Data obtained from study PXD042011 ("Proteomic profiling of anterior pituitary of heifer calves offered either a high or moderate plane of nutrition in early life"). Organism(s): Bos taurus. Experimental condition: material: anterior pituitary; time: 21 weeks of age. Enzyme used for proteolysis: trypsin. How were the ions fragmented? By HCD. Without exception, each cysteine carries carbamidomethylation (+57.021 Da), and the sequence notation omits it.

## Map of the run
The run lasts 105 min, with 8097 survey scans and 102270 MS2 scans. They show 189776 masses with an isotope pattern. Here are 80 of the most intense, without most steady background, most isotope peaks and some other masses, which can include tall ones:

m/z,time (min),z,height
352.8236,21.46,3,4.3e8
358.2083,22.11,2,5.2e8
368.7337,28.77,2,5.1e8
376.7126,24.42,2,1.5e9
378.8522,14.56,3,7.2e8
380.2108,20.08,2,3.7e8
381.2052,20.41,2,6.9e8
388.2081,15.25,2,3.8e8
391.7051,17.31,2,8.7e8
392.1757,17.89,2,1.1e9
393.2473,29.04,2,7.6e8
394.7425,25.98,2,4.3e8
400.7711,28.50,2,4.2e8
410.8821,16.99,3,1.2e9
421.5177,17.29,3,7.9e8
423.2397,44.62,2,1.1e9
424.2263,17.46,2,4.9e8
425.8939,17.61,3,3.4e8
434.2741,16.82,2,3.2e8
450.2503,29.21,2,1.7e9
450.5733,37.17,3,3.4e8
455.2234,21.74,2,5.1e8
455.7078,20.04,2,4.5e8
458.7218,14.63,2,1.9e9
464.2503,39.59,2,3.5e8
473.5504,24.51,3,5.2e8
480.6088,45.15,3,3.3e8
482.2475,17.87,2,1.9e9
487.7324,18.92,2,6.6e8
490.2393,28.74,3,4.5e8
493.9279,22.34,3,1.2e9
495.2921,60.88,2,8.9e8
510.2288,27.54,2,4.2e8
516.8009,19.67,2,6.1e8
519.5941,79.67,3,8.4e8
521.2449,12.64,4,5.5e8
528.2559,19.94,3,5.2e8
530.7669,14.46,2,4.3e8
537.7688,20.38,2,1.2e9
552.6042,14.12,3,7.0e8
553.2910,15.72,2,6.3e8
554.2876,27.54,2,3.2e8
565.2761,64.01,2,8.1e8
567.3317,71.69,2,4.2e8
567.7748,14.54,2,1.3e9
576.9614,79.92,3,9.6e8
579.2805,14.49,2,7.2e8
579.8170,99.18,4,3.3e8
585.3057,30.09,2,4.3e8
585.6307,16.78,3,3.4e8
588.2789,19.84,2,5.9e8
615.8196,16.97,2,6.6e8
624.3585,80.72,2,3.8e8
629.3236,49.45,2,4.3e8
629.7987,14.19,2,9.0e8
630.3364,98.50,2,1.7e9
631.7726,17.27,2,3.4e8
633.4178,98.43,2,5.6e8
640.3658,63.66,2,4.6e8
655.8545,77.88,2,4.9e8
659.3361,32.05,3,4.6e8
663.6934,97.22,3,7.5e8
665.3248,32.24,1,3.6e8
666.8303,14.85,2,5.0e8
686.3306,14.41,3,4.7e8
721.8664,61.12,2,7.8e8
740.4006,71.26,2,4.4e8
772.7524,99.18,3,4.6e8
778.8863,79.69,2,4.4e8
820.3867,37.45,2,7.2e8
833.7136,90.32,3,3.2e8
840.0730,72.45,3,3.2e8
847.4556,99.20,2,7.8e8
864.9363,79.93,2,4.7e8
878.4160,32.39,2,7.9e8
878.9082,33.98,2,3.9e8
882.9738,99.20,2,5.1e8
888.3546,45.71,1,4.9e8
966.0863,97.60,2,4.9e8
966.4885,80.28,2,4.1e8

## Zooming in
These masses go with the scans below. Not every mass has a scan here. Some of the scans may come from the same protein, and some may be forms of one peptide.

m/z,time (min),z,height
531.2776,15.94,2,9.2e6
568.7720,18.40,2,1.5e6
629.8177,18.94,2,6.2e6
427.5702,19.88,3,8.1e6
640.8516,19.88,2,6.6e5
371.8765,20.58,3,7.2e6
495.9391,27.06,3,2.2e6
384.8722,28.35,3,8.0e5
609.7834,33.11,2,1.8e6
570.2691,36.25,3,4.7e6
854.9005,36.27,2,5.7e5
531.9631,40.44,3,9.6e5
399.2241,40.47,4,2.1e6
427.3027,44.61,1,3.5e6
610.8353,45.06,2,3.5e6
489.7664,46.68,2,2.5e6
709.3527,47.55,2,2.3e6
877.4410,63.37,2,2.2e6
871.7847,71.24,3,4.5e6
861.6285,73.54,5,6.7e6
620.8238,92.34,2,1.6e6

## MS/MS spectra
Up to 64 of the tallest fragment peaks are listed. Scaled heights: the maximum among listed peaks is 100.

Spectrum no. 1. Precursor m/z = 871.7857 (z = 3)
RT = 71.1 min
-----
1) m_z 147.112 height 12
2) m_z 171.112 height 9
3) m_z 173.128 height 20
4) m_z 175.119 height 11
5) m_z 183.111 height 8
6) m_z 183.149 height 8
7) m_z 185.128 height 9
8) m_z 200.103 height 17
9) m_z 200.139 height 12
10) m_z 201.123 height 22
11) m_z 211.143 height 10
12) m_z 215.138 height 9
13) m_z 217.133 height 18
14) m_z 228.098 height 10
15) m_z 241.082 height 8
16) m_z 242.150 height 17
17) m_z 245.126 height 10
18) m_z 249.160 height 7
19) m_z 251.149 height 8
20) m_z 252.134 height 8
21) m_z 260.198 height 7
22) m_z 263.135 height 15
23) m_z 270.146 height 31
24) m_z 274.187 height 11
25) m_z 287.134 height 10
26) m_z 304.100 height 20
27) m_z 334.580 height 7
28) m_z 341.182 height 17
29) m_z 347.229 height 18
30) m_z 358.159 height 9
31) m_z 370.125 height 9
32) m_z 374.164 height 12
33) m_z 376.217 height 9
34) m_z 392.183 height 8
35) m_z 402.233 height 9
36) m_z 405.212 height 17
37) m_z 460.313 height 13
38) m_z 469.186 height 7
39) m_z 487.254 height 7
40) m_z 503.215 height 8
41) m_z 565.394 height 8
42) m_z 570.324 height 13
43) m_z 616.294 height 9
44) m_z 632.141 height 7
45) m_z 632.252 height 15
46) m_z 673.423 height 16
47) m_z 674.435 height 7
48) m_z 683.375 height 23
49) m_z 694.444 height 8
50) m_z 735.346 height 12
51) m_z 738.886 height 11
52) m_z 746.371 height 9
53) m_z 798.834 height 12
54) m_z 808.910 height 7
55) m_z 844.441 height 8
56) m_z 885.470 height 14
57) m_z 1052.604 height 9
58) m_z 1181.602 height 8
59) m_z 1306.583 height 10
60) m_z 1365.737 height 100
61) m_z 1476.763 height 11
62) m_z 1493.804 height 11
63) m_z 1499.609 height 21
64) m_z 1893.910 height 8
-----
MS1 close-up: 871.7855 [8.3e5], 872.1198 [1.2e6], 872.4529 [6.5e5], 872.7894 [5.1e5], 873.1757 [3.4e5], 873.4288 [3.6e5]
What it could be:
* ISSAQEEVYLQPSEEHINVLSLK	0.99
Fragment ions:
y12 1365.737
b3-H2O 270.146
y12++ 683.375
b2 201.123
a2 173.128
y3 347.229
int AQ 200.103
int YLQ 405.212
int LQ 242.150
b4-H2O 341.182
y6 673.423
y15++ 885.470
y4 460.313
int SSAQ 374.164
y1 147.112
y13-NH3 1476.763
y13-NH3++ 738.886
y13 1493.804
int SAQ 287.134
b6 616.294
int EEV 358.159
y9 1052.604
int EVY 392.183
b2-H2O 183.111
int HI 251.149
b5 487.254
y2 260.198

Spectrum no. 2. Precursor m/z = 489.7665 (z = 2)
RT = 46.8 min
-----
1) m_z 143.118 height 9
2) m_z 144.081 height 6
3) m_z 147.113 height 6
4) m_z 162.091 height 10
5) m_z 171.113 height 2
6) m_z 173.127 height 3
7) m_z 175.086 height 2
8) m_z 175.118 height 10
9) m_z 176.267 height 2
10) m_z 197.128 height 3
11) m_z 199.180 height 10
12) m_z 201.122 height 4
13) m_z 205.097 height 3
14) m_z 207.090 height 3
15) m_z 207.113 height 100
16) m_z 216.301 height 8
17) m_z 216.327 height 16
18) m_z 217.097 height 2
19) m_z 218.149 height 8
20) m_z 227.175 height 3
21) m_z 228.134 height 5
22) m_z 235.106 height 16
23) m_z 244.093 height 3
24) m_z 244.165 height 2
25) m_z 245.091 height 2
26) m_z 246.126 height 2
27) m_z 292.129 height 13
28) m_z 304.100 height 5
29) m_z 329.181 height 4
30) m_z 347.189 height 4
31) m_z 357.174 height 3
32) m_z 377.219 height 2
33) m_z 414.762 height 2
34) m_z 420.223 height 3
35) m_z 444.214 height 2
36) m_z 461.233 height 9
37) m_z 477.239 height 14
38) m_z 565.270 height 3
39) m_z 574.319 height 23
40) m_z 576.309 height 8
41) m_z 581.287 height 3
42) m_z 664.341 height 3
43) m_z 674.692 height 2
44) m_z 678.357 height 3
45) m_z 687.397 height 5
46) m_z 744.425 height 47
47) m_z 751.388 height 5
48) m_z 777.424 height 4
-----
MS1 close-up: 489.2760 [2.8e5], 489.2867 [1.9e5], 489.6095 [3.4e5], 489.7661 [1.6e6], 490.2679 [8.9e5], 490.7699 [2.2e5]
What it could be:
* SFGILNEAK	0.99
Fragment ions:
a2 207.113
y7 744.425
y5 574.319
b2 235.106
b3 292.129
int IL-CO 199.180
y4 461.233
int GI-CO 143.118
y2 218.149
y1 147.113
int LN 228.134
y6 687.397
y3-H2O 329.181
y3 347.189
y2-NH3 201.122
int IL 227.175
int LNE 357.174
int NE 244.093
int FG 205.097
b2-H2O 217.097
int GI 171.113
y4-NH3 444.214

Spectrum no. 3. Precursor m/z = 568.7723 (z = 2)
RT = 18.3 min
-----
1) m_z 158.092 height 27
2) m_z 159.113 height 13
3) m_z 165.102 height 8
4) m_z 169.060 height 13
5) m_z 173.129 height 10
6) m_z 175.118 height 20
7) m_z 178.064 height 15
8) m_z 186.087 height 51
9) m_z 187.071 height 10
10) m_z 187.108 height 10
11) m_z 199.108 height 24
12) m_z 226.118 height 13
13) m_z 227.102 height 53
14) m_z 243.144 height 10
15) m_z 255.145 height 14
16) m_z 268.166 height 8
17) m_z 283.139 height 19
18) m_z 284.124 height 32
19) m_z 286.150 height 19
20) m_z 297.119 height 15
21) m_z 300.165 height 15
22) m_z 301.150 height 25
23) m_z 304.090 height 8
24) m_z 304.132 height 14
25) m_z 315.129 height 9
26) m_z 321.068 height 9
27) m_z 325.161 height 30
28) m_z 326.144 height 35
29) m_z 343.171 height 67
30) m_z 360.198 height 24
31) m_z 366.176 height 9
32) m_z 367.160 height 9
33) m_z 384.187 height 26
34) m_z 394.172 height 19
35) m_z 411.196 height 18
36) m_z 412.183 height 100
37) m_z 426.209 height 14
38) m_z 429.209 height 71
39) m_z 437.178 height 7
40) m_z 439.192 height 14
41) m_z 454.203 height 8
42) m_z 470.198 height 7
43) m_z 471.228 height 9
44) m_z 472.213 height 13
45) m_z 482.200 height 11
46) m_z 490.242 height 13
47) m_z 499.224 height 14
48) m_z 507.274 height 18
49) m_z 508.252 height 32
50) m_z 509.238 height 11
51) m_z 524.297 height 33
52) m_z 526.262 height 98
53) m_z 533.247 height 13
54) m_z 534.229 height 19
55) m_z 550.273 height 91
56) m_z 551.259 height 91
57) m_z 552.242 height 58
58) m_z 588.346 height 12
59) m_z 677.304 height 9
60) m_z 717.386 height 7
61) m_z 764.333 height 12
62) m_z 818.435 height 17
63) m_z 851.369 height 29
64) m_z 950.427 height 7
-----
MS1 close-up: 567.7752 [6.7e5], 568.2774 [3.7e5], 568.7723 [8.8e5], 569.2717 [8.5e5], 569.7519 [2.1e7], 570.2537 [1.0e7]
What it could be:
* VSVSSGGDCIR	0.90
Fragment ions:
y8 851.369
y1-NH3 158.092
y1 175.118
a2 159.113
y7 764.333
b2 187.108
y6 677.304
b3-H2O 268.166
y9 950.427

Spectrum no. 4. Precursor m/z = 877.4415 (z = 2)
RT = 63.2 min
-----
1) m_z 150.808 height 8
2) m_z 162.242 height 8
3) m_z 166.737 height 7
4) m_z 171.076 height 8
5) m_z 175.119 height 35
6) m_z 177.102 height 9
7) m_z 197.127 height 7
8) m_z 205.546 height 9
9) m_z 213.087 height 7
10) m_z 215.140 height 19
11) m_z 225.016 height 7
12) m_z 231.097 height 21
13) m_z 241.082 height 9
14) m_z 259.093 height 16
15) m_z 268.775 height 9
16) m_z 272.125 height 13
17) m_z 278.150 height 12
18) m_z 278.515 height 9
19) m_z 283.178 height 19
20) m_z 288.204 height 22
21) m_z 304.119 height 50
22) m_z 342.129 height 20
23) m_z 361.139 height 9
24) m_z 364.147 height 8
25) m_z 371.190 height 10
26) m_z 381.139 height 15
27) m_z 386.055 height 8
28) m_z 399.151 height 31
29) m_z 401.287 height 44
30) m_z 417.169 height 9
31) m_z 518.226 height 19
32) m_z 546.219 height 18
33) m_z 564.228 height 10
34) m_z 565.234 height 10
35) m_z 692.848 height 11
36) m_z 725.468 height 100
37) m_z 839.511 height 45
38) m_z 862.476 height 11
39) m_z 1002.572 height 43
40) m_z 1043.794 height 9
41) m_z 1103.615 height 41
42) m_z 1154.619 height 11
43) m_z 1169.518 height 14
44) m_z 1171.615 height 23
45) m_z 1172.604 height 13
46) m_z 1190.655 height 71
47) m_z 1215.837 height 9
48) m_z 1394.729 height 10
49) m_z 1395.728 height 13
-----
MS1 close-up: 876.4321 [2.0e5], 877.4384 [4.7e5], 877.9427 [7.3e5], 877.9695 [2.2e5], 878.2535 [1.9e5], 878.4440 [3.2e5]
What it could be:
* EETGFSTYNPQVIIR	0.99
Fragment ions:
y6 725.468
y10 1190.655
y7 839.511
y3 401.287
y8 1002.572
y9 1103.615
y1 175.119
b4-H2O 399.151
y2 288.204
a2 231.097
b3-H2O 342.129
b5-H2O 546.219
b2 259.093
y12 isotope 1395.728
b5 564.228
y12 1394.729
b2-H2O 241.082

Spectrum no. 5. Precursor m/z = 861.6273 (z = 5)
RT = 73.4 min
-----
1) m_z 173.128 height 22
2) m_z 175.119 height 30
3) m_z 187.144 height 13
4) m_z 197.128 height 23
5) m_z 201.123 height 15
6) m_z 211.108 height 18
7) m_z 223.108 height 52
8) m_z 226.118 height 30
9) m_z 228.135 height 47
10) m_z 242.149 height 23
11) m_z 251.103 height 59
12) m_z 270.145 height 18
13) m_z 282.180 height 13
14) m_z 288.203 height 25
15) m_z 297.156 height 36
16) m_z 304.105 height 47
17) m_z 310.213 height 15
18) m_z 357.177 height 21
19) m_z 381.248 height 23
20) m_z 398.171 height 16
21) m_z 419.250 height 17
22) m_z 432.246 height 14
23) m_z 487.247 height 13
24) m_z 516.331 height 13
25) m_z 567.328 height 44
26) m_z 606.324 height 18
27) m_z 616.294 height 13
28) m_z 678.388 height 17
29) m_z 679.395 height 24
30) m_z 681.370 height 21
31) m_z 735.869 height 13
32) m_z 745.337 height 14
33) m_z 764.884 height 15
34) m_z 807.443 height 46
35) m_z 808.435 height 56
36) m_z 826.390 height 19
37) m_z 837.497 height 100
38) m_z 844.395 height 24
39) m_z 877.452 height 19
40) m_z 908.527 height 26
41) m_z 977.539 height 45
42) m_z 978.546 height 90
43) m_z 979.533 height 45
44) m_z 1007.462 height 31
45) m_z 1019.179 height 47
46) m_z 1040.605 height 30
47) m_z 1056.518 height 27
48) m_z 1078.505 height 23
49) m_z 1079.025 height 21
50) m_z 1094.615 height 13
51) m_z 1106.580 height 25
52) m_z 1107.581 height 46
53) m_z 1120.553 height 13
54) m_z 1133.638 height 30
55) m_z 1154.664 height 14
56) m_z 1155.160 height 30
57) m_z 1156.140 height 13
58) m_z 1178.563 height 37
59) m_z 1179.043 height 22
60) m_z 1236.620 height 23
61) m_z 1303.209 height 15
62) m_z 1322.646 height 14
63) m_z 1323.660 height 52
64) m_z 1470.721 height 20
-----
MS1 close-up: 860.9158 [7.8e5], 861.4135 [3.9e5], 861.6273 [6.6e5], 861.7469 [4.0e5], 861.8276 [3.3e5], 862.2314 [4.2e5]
What it could be:
* ISSAQEEVYLQPSEEHINVLSLKEESFTTHGTNFPVSR selected as M+1	0.65
* ISSAQEEVYLQPSEEHIN[+0.9840]VLSLKEESFTTHGTNFPVSR	0.20
* none of these	0.15
Deamidation and a 13C precursor both add about 1 Da.
Fragment ions under the best match:
y27+++ 1019.179
b9 1007.462
y1 175.119
b8 844.395
a2 173.128
b26++ 1470.721
y8 877.452
b8-H2O 826.390
b3-H2O 270.145
b2 201.123
b7 745.337
b5 487.247
b10 1120.553
b6 616.294

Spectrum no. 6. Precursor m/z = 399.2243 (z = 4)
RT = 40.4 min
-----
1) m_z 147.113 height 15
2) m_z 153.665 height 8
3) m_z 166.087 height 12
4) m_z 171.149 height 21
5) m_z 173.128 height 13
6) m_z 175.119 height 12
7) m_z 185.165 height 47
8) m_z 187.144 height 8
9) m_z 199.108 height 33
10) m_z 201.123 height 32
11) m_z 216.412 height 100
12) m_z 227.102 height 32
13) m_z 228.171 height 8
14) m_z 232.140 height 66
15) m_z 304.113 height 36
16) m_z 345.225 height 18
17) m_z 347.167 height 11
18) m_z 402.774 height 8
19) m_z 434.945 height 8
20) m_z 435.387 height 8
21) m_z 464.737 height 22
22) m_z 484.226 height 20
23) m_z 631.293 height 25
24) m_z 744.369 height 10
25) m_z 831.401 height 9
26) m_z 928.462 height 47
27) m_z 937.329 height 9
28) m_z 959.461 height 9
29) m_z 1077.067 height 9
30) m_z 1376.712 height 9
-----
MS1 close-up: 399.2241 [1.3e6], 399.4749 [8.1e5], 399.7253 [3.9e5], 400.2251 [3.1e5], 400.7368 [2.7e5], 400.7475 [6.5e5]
What it could be:
* IVVKPEPSLFHDGR	0.99
Fragment ions:
y2 232.140
a2 185.165
y8 928.462
int PE-CO 199.108
int SL 201.123
int PE 227.102
y5 631.293
y8++ 464.737
y4 484.226
int SL-CO 173.128
y1 175.119
y3 347.167
y7 831.401
int VK 228.171

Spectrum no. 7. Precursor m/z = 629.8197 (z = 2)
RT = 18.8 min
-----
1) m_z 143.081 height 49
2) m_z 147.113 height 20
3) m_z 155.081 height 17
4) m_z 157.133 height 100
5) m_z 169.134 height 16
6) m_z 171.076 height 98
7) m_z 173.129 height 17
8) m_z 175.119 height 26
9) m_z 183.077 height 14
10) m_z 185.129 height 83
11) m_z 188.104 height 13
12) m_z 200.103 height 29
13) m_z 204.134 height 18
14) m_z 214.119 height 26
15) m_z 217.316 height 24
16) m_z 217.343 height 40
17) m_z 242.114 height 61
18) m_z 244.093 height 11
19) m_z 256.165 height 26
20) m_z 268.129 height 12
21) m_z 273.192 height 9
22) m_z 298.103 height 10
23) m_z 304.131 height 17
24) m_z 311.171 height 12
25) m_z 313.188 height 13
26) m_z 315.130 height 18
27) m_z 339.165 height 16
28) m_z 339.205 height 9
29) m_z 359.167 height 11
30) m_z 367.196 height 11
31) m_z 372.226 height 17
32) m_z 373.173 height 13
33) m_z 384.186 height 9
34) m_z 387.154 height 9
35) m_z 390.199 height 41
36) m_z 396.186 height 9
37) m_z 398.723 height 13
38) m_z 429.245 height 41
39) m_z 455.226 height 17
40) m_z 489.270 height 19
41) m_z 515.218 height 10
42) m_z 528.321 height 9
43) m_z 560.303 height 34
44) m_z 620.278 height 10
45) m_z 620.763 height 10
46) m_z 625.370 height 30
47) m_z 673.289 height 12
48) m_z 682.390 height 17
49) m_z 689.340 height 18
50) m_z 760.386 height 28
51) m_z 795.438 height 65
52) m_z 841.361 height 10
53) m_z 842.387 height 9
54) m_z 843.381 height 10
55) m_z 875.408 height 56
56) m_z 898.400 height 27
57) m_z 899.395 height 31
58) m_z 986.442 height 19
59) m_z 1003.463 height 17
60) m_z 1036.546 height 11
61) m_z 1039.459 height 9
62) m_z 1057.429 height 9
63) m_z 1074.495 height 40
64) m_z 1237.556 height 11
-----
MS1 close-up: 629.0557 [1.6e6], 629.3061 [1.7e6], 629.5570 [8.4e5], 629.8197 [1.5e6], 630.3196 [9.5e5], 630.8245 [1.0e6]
What it could be:
* ALAQDAEAVNEK	0.99
Fragment ions:
a2 157.133
b2 185.129
y8 875.408
y3 390.199
y10 1074.495
y5 560.303
y7 760.386
b3 256.165
y1 147.113
y9-NH3 986.442
y4 489.270
y6 689.340
int AQD 315.130
y9 1003.463
y3-NH3 373.173
int LAQ 313.188
b4-NH3 367.196
int DAEA 387.154

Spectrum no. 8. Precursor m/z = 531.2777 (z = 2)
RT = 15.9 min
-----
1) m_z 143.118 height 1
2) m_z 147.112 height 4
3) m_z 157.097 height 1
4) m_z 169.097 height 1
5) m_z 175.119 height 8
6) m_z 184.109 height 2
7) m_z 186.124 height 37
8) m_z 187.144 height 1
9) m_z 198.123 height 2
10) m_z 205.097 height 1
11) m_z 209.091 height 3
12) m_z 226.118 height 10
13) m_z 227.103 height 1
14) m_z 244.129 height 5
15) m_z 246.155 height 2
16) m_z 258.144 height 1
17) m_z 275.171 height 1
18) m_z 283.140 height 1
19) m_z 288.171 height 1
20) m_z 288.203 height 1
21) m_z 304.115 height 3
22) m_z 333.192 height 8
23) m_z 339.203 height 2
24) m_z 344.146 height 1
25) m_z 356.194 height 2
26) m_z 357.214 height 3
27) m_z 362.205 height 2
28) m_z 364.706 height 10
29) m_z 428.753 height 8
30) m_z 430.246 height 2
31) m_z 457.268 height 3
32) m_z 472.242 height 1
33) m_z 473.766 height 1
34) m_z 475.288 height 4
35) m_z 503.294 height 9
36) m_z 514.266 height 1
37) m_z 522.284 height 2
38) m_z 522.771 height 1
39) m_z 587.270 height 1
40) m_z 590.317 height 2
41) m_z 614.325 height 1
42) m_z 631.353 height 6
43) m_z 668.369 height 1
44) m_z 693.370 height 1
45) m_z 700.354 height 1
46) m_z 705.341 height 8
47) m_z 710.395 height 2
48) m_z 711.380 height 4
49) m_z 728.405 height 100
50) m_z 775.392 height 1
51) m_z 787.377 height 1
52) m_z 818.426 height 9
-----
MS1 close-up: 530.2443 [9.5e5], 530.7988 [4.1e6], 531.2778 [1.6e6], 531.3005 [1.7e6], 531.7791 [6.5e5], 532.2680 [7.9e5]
What it could be:
* DKIDDLSQK	0.99
Fragment ions:
b2-H2O 226.118
y7 818.426
y6 705.341
b2 244.129
y4 475.288
y1 147.112
b3 357.214
y3 362.205
y5 590.317
b3-H2O 339.203
y2 275.171
y2-NH3 258.144
precursor-NH3++ 522.771
int IDD 344.146
b2-NH3 227.103
b7 787.377
b4 472.242
y8++ 473.766
b6 700.354
b5 587.270

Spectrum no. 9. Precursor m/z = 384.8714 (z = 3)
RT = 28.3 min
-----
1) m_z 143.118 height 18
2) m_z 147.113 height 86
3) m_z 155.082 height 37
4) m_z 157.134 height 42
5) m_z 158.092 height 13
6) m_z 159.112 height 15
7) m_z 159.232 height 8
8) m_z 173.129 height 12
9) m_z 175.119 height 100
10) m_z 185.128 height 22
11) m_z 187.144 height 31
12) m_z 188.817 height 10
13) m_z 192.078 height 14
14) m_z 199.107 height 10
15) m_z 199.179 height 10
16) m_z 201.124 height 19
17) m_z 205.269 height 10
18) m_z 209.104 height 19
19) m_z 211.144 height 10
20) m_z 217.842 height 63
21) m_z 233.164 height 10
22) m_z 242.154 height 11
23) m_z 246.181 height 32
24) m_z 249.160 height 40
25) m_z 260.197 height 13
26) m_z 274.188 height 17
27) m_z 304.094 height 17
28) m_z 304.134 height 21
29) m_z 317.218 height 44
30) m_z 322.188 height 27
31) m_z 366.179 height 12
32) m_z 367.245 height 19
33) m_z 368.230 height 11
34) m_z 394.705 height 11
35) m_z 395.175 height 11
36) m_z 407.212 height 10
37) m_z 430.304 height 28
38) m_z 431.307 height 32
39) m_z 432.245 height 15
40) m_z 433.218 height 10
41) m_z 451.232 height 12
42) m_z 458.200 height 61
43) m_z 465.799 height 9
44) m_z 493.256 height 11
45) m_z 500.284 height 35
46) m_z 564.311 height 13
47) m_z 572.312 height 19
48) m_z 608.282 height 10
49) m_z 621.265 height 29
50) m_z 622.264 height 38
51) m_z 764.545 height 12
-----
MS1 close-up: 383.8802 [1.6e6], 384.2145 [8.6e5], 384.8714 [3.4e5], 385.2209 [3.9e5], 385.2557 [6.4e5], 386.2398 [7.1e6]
What it could be:
* DLHQNLDGLK	0.99
Fragment ions:
y1 147.113
y3 317.218
a2 201.124
y4 432.245
y3++ 159.112
y2 260.197
b3 366.179
b5 608.282

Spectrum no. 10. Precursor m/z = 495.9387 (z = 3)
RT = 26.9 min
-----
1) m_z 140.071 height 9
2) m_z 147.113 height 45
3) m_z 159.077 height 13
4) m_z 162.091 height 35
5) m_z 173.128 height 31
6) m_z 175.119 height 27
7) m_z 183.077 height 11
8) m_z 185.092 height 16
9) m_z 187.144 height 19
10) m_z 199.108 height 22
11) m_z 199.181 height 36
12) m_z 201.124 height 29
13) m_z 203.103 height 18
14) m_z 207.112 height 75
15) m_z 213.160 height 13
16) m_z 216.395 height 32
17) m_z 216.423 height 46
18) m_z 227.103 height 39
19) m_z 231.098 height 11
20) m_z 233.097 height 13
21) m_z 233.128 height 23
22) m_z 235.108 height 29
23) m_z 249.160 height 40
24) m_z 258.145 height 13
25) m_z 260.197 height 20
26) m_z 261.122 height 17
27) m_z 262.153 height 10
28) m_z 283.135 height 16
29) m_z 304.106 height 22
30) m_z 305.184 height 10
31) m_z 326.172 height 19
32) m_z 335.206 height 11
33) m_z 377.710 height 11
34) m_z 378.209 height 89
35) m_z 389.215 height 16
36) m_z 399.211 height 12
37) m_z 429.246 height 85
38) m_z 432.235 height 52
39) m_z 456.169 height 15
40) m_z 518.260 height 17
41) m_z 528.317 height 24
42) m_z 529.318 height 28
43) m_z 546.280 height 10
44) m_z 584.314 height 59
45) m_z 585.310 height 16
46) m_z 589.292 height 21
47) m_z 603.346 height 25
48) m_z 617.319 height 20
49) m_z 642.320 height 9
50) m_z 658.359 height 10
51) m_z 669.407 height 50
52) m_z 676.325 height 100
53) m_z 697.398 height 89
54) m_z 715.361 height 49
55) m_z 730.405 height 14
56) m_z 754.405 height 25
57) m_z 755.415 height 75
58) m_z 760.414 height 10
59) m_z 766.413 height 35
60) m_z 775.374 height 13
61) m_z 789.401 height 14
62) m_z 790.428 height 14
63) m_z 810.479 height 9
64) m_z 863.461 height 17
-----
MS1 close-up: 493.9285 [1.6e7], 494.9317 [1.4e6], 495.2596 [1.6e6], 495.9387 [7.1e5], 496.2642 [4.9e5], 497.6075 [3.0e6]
What it could be:
* IREANLLSAENQK	0.99
Fragment ions:
y6 676.325
b6 697.398
b5 584.314
a6 669.407
y1 147.113
y5 589.292
y4 518.260
y3 389.215
y7 789.401
y2-NH3 258.145
b7 810.479

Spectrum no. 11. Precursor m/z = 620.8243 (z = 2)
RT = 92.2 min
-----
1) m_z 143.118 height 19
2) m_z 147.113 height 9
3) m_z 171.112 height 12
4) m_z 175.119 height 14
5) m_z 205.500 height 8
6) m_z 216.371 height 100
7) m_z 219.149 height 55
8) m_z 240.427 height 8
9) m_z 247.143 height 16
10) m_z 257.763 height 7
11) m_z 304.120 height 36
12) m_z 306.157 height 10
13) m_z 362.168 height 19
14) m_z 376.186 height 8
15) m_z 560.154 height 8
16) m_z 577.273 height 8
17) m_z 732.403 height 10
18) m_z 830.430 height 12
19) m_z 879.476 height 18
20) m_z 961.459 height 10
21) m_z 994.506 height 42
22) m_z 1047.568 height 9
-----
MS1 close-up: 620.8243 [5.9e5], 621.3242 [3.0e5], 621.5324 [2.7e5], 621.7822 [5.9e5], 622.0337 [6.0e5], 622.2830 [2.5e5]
What it could be:
* FVDFLAIEMR	0.99
Fragment ions:
a2 219.149
y8 994.506
b3 362.168
y7 879.476
b2 247.143
y1 175.119
y2 306.157
y6 732.403
int DFL 376.186

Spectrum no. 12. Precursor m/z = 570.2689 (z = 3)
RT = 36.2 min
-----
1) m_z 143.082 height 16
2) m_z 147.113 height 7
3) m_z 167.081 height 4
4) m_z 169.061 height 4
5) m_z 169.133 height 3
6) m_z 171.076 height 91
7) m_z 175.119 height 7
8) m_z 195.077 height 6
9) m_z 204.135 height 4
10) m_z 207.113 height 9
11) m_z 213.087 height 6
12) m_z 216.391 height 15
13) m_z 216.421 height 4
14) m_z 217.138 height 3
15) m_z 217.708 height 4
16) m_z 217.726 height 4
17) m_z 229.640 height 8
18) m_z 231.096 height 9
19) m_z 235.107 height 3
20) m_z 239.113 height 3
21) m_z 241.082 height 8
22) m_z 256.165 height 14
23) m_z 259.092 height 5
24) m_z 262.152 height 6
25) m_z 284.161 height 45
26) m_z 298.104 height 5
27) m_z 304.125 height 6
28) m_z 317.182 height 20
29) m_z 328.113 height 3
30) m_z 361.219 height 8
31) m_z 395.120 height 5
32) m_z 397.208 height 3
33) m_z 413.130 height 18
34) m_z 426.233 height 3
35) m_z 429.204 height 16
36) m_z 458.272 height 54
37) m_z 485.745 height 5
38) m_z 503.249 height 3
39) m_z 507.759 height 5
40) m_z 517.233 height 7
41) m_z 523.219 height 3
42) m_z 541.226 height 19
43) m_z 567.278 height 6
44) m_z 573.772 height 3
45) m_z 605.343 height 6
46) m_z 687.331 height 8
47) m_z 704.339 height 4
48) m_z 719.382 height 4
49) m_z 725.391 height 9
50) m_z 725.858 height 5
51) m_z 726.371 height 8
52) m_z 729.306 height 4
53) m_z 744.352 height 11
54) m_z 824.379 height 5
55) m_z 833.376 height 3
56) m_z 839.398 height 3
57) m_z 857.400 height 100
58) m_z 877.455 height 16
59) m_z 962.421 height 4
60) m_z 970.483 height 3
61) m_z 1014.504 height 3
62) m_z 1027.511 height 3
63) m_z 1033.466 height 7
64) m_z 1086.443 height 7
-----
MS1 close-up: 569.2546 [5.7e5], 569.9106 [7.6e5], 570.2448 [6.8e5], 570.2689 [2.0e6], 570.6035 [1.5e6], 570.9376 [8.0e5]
What it could be:
* EESFTTHGTNFPVSR	0.99
Fragment ions:
y4 458.272
int PVS 284.161
y8 877.455
a2 231.096
b2-H2O 241.082
y4++ 229.640
y3 361.219
b10-H2O 1086.443
y1 175.119
y5 605.343
y2 262.152
y13++ 725.858
y9++ 507.759
b2 259.092
y6 719.382
b3-H2O 328.113
y9 1014.504

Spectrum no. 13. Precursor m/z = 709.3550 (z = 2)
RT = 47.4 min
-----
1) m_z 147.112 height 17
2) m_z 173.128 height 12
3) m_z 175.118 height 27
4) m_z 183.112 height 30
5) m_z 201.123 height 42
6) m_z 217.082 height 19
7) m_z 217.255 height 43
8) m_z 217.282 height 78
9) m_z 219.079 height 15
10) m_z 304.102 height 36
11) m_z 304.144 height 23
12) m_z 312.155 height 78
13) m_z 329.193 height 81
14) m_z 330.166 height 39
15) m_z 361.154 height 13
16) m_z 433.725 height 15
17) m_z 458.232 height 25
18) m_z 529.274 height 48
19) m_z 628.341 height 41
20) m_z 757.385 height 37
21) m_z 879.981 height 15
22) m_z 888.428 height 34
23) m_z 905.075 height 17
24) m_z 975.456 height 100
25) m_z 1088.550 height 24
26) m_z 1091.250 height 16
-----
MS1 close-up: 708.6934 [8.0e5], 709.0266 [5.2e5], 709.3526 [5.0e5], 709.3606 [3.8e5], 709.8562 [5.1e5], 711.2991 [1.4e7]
What it could be:
* ISEISMEVAEPGR	0.99
Fragment ions:
y9 975.456
y3 329.193
b3-H2O 312.155
y5 529.274
b2 201.123
y6 628.341
b3 330.166
y7 757.385
y8 888.428
b2-H2O 183.112
y1 175.118
y4 458.232
y10 1088.550
int SE 217.082
int SM 219.079
a2 173.128

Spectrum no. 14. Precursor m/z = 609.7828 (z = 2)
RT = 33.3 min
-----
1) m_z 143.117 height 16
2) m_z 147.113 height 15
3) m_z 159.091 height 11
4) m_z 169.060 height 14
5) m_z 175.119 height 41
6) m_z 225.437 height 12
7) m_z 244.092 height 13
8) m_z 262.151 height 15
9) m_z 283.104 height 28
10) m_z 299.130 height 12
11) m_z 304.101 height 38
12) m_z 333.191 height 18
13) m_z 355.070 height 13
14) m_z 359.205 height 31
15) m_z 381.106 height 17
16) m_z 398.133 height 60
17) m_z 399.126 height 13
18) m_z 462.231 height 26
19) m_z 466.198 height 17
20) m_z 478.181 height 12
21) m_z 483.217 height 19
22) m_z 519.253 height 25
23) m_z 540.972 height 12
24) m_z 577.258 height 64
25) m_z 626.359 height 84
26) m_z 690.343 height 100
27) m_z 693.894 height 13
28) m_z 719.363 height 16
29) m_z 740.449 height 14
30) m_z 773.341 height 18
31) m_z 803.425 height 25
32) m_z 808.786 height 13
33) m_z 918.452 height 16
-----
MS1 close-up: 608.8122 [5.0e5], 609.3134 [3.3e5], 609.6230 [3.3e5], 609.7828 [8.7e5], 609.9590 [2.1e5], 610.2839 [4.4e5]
What it could be:
* EGNDILDEASR	0.99
Fragment ions:
y6 690.343
y5 577.258
b4-H2O 398.133
y1 175.119
b3-H2O 283.104
y4 462.231
y7 803.425
y3 333.191
y8 918.452
y2 262.151
b2-H2O 169.060

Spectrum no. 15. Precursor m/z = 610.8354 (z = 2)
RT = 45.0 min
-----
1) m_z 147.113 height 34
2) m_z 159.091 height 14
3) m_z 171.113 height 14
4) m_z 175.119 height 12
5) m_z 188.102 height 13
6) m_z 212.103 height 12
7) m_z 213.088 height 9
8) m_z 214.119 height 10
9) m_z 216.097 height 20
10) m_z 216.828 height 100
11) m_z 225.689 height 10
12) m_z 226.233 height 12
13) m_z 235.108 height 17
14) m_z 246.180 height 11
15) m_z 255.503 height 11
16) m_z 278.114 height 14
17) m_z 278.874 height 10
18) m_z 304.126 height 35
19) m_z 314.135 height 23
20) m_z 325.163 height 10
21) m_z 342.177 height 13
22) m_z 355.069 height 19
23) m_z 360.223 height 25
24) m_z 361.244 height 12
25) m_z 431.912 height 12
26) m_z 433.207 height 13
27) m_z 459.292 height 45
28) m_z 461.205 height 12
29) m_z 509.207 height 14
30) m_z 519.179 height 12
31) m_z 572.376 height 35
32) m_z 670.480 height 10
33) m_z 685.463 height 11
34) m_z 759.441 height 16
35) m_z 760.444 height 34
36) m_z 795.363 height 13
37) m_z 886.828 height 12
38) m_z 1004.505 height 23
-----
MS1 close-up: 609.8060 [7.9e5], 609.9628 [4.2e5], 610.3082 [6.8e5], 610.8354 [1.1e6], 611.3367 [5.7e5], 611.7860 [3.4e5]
What it could be:
* GSYNNIIVNVK	0.99
Fragment ions:
y4 459.292
y5 572.376
y1 147.113
y3 360.223
int NNI 342.177
b5-NH3 519.179
y2 246.180
y6 685.463

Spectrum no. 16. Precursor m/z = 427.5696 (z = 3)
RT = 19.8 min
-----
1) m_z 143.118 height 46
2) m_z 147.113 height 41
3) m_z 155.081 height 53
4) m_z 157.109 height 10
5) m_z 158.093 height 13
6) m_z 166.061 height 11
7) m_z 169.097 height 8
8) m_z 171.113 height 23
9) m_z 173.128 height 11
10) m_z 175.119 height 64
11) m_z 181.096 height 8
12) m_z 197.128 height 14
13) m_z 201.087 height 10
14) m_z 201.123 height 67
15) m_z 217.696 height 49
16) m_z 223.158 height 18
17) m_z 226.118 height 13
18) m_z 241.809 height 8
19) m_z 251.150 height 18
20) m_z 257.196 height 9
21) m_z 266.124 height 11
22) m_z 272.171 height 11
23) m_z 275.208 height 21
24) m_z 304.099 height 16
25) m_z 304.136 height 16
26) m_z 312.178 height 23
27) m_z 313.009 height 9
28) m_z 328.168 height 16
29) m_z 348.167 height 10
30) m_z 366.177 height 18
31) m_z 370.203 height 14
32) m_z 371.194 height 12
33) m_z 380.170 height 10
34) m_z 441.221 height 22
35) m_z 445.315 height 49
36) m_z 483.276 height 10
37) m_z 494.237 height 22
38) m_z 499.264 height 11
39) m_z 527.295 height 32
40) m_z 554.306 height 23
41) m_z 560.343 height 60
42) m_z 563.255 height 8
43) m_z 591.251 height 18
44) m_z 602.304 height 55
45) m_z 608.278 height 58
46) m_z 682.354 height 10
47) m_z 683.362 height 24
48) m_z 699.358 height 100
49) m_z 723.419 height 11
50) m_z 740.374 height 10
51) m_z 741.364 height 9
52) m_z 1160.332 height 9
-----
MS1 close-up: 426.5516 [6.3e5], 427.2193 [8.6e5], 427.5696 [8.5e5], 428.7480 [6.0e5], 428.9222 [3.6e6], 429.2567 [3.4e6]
Against scan 9, the neutral mass is about 128.09 Da heavier. Recurring here: scan 9's b3, b5 and y1. Moved by the same mass, divided by the ion's charge: scan 9's y3 to 445.315 (y4 here), y3++ to 223.158 (y4++ here), y4 to 560.343 (y5 here).
What it could be:
* DLHQNLDGLKK	0.99
Fragment ions:
a2 201.123
y5 560.343
b5 608.278
y4 445.315
y1 147.113
b4 494.237
y2 275.208
b3 366.177
b5-NH3 591.251
y4++ 223.158
b3-H2O 348.167
int HQN 380.170
y2-H2O 257.196

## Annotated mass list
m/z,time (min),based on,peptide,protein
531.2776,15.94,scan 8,DKIDDLSQK,LAMA2
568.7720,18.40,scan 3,VSVSSGGDCIR,LAMA2
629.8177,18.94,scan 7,ALAQDAEAVNEK,LAMA2
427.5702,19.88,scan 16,DLHQNLDGLKK,LAMA2
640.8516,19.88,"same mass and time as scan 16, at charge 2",DLHQNLDGLKK,LAMA2
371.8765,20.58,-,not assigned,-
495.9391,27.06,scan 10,IREANLLSAENQK,LAMA2
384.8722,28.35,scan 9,DLHQNLDGLK,LAMA2
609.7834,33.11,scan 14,EGNDILDEASR,LAMA2
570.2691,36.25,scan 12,EESFTTHGTNFPVSR,LAMA2
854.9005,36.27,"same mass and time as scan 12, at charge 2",EESFTTHGTNFPVSR,LAMA2
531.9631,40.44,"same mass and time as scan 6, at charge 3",IVVKPEPSLFHDGR,LAMA2
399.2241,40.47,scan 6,IVVKPEPSLFHDGR,LAMA2
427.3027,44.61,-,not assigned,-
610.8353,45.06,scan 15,GSYNNIIVNVK,LAMA2
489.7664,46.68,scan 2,SFGILNEAK,LAMA2
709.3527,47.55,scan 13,ISEISMEVAEPGR,LAMA2
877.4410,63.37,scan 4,EETGFSTYNPQVIIR,LAMA2
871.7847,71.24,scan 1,ISSAQEEVYLQPSEEHINVLSLK,LAMA2
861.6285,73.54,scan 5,ISSAQEEVYLQPSEEHINVLSLKEESFTTHGTNFPVSR selected as M+1 (uncertain),LAMA2
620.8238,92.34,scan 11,FVDFLAIEMR,LAMA2

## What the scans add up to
- Scans 1, 2, 3, 4, 5, 6, 7, 8, 9, 10, 11, 12, 13, 14, 15 and 16: 16 peptides of Laminin subunit alpha-2 (LAMA2, F1MMT2). These scans cover residues 640-677, 1269-1283, 1360-1372, 1690-1701, 1803-1815, 1840-1850, 1878-1886, 1980-1988, 2063-2073, 2150-2160, 2169-2179, 2195-2204 and 2609-2622 of its 3122 residues.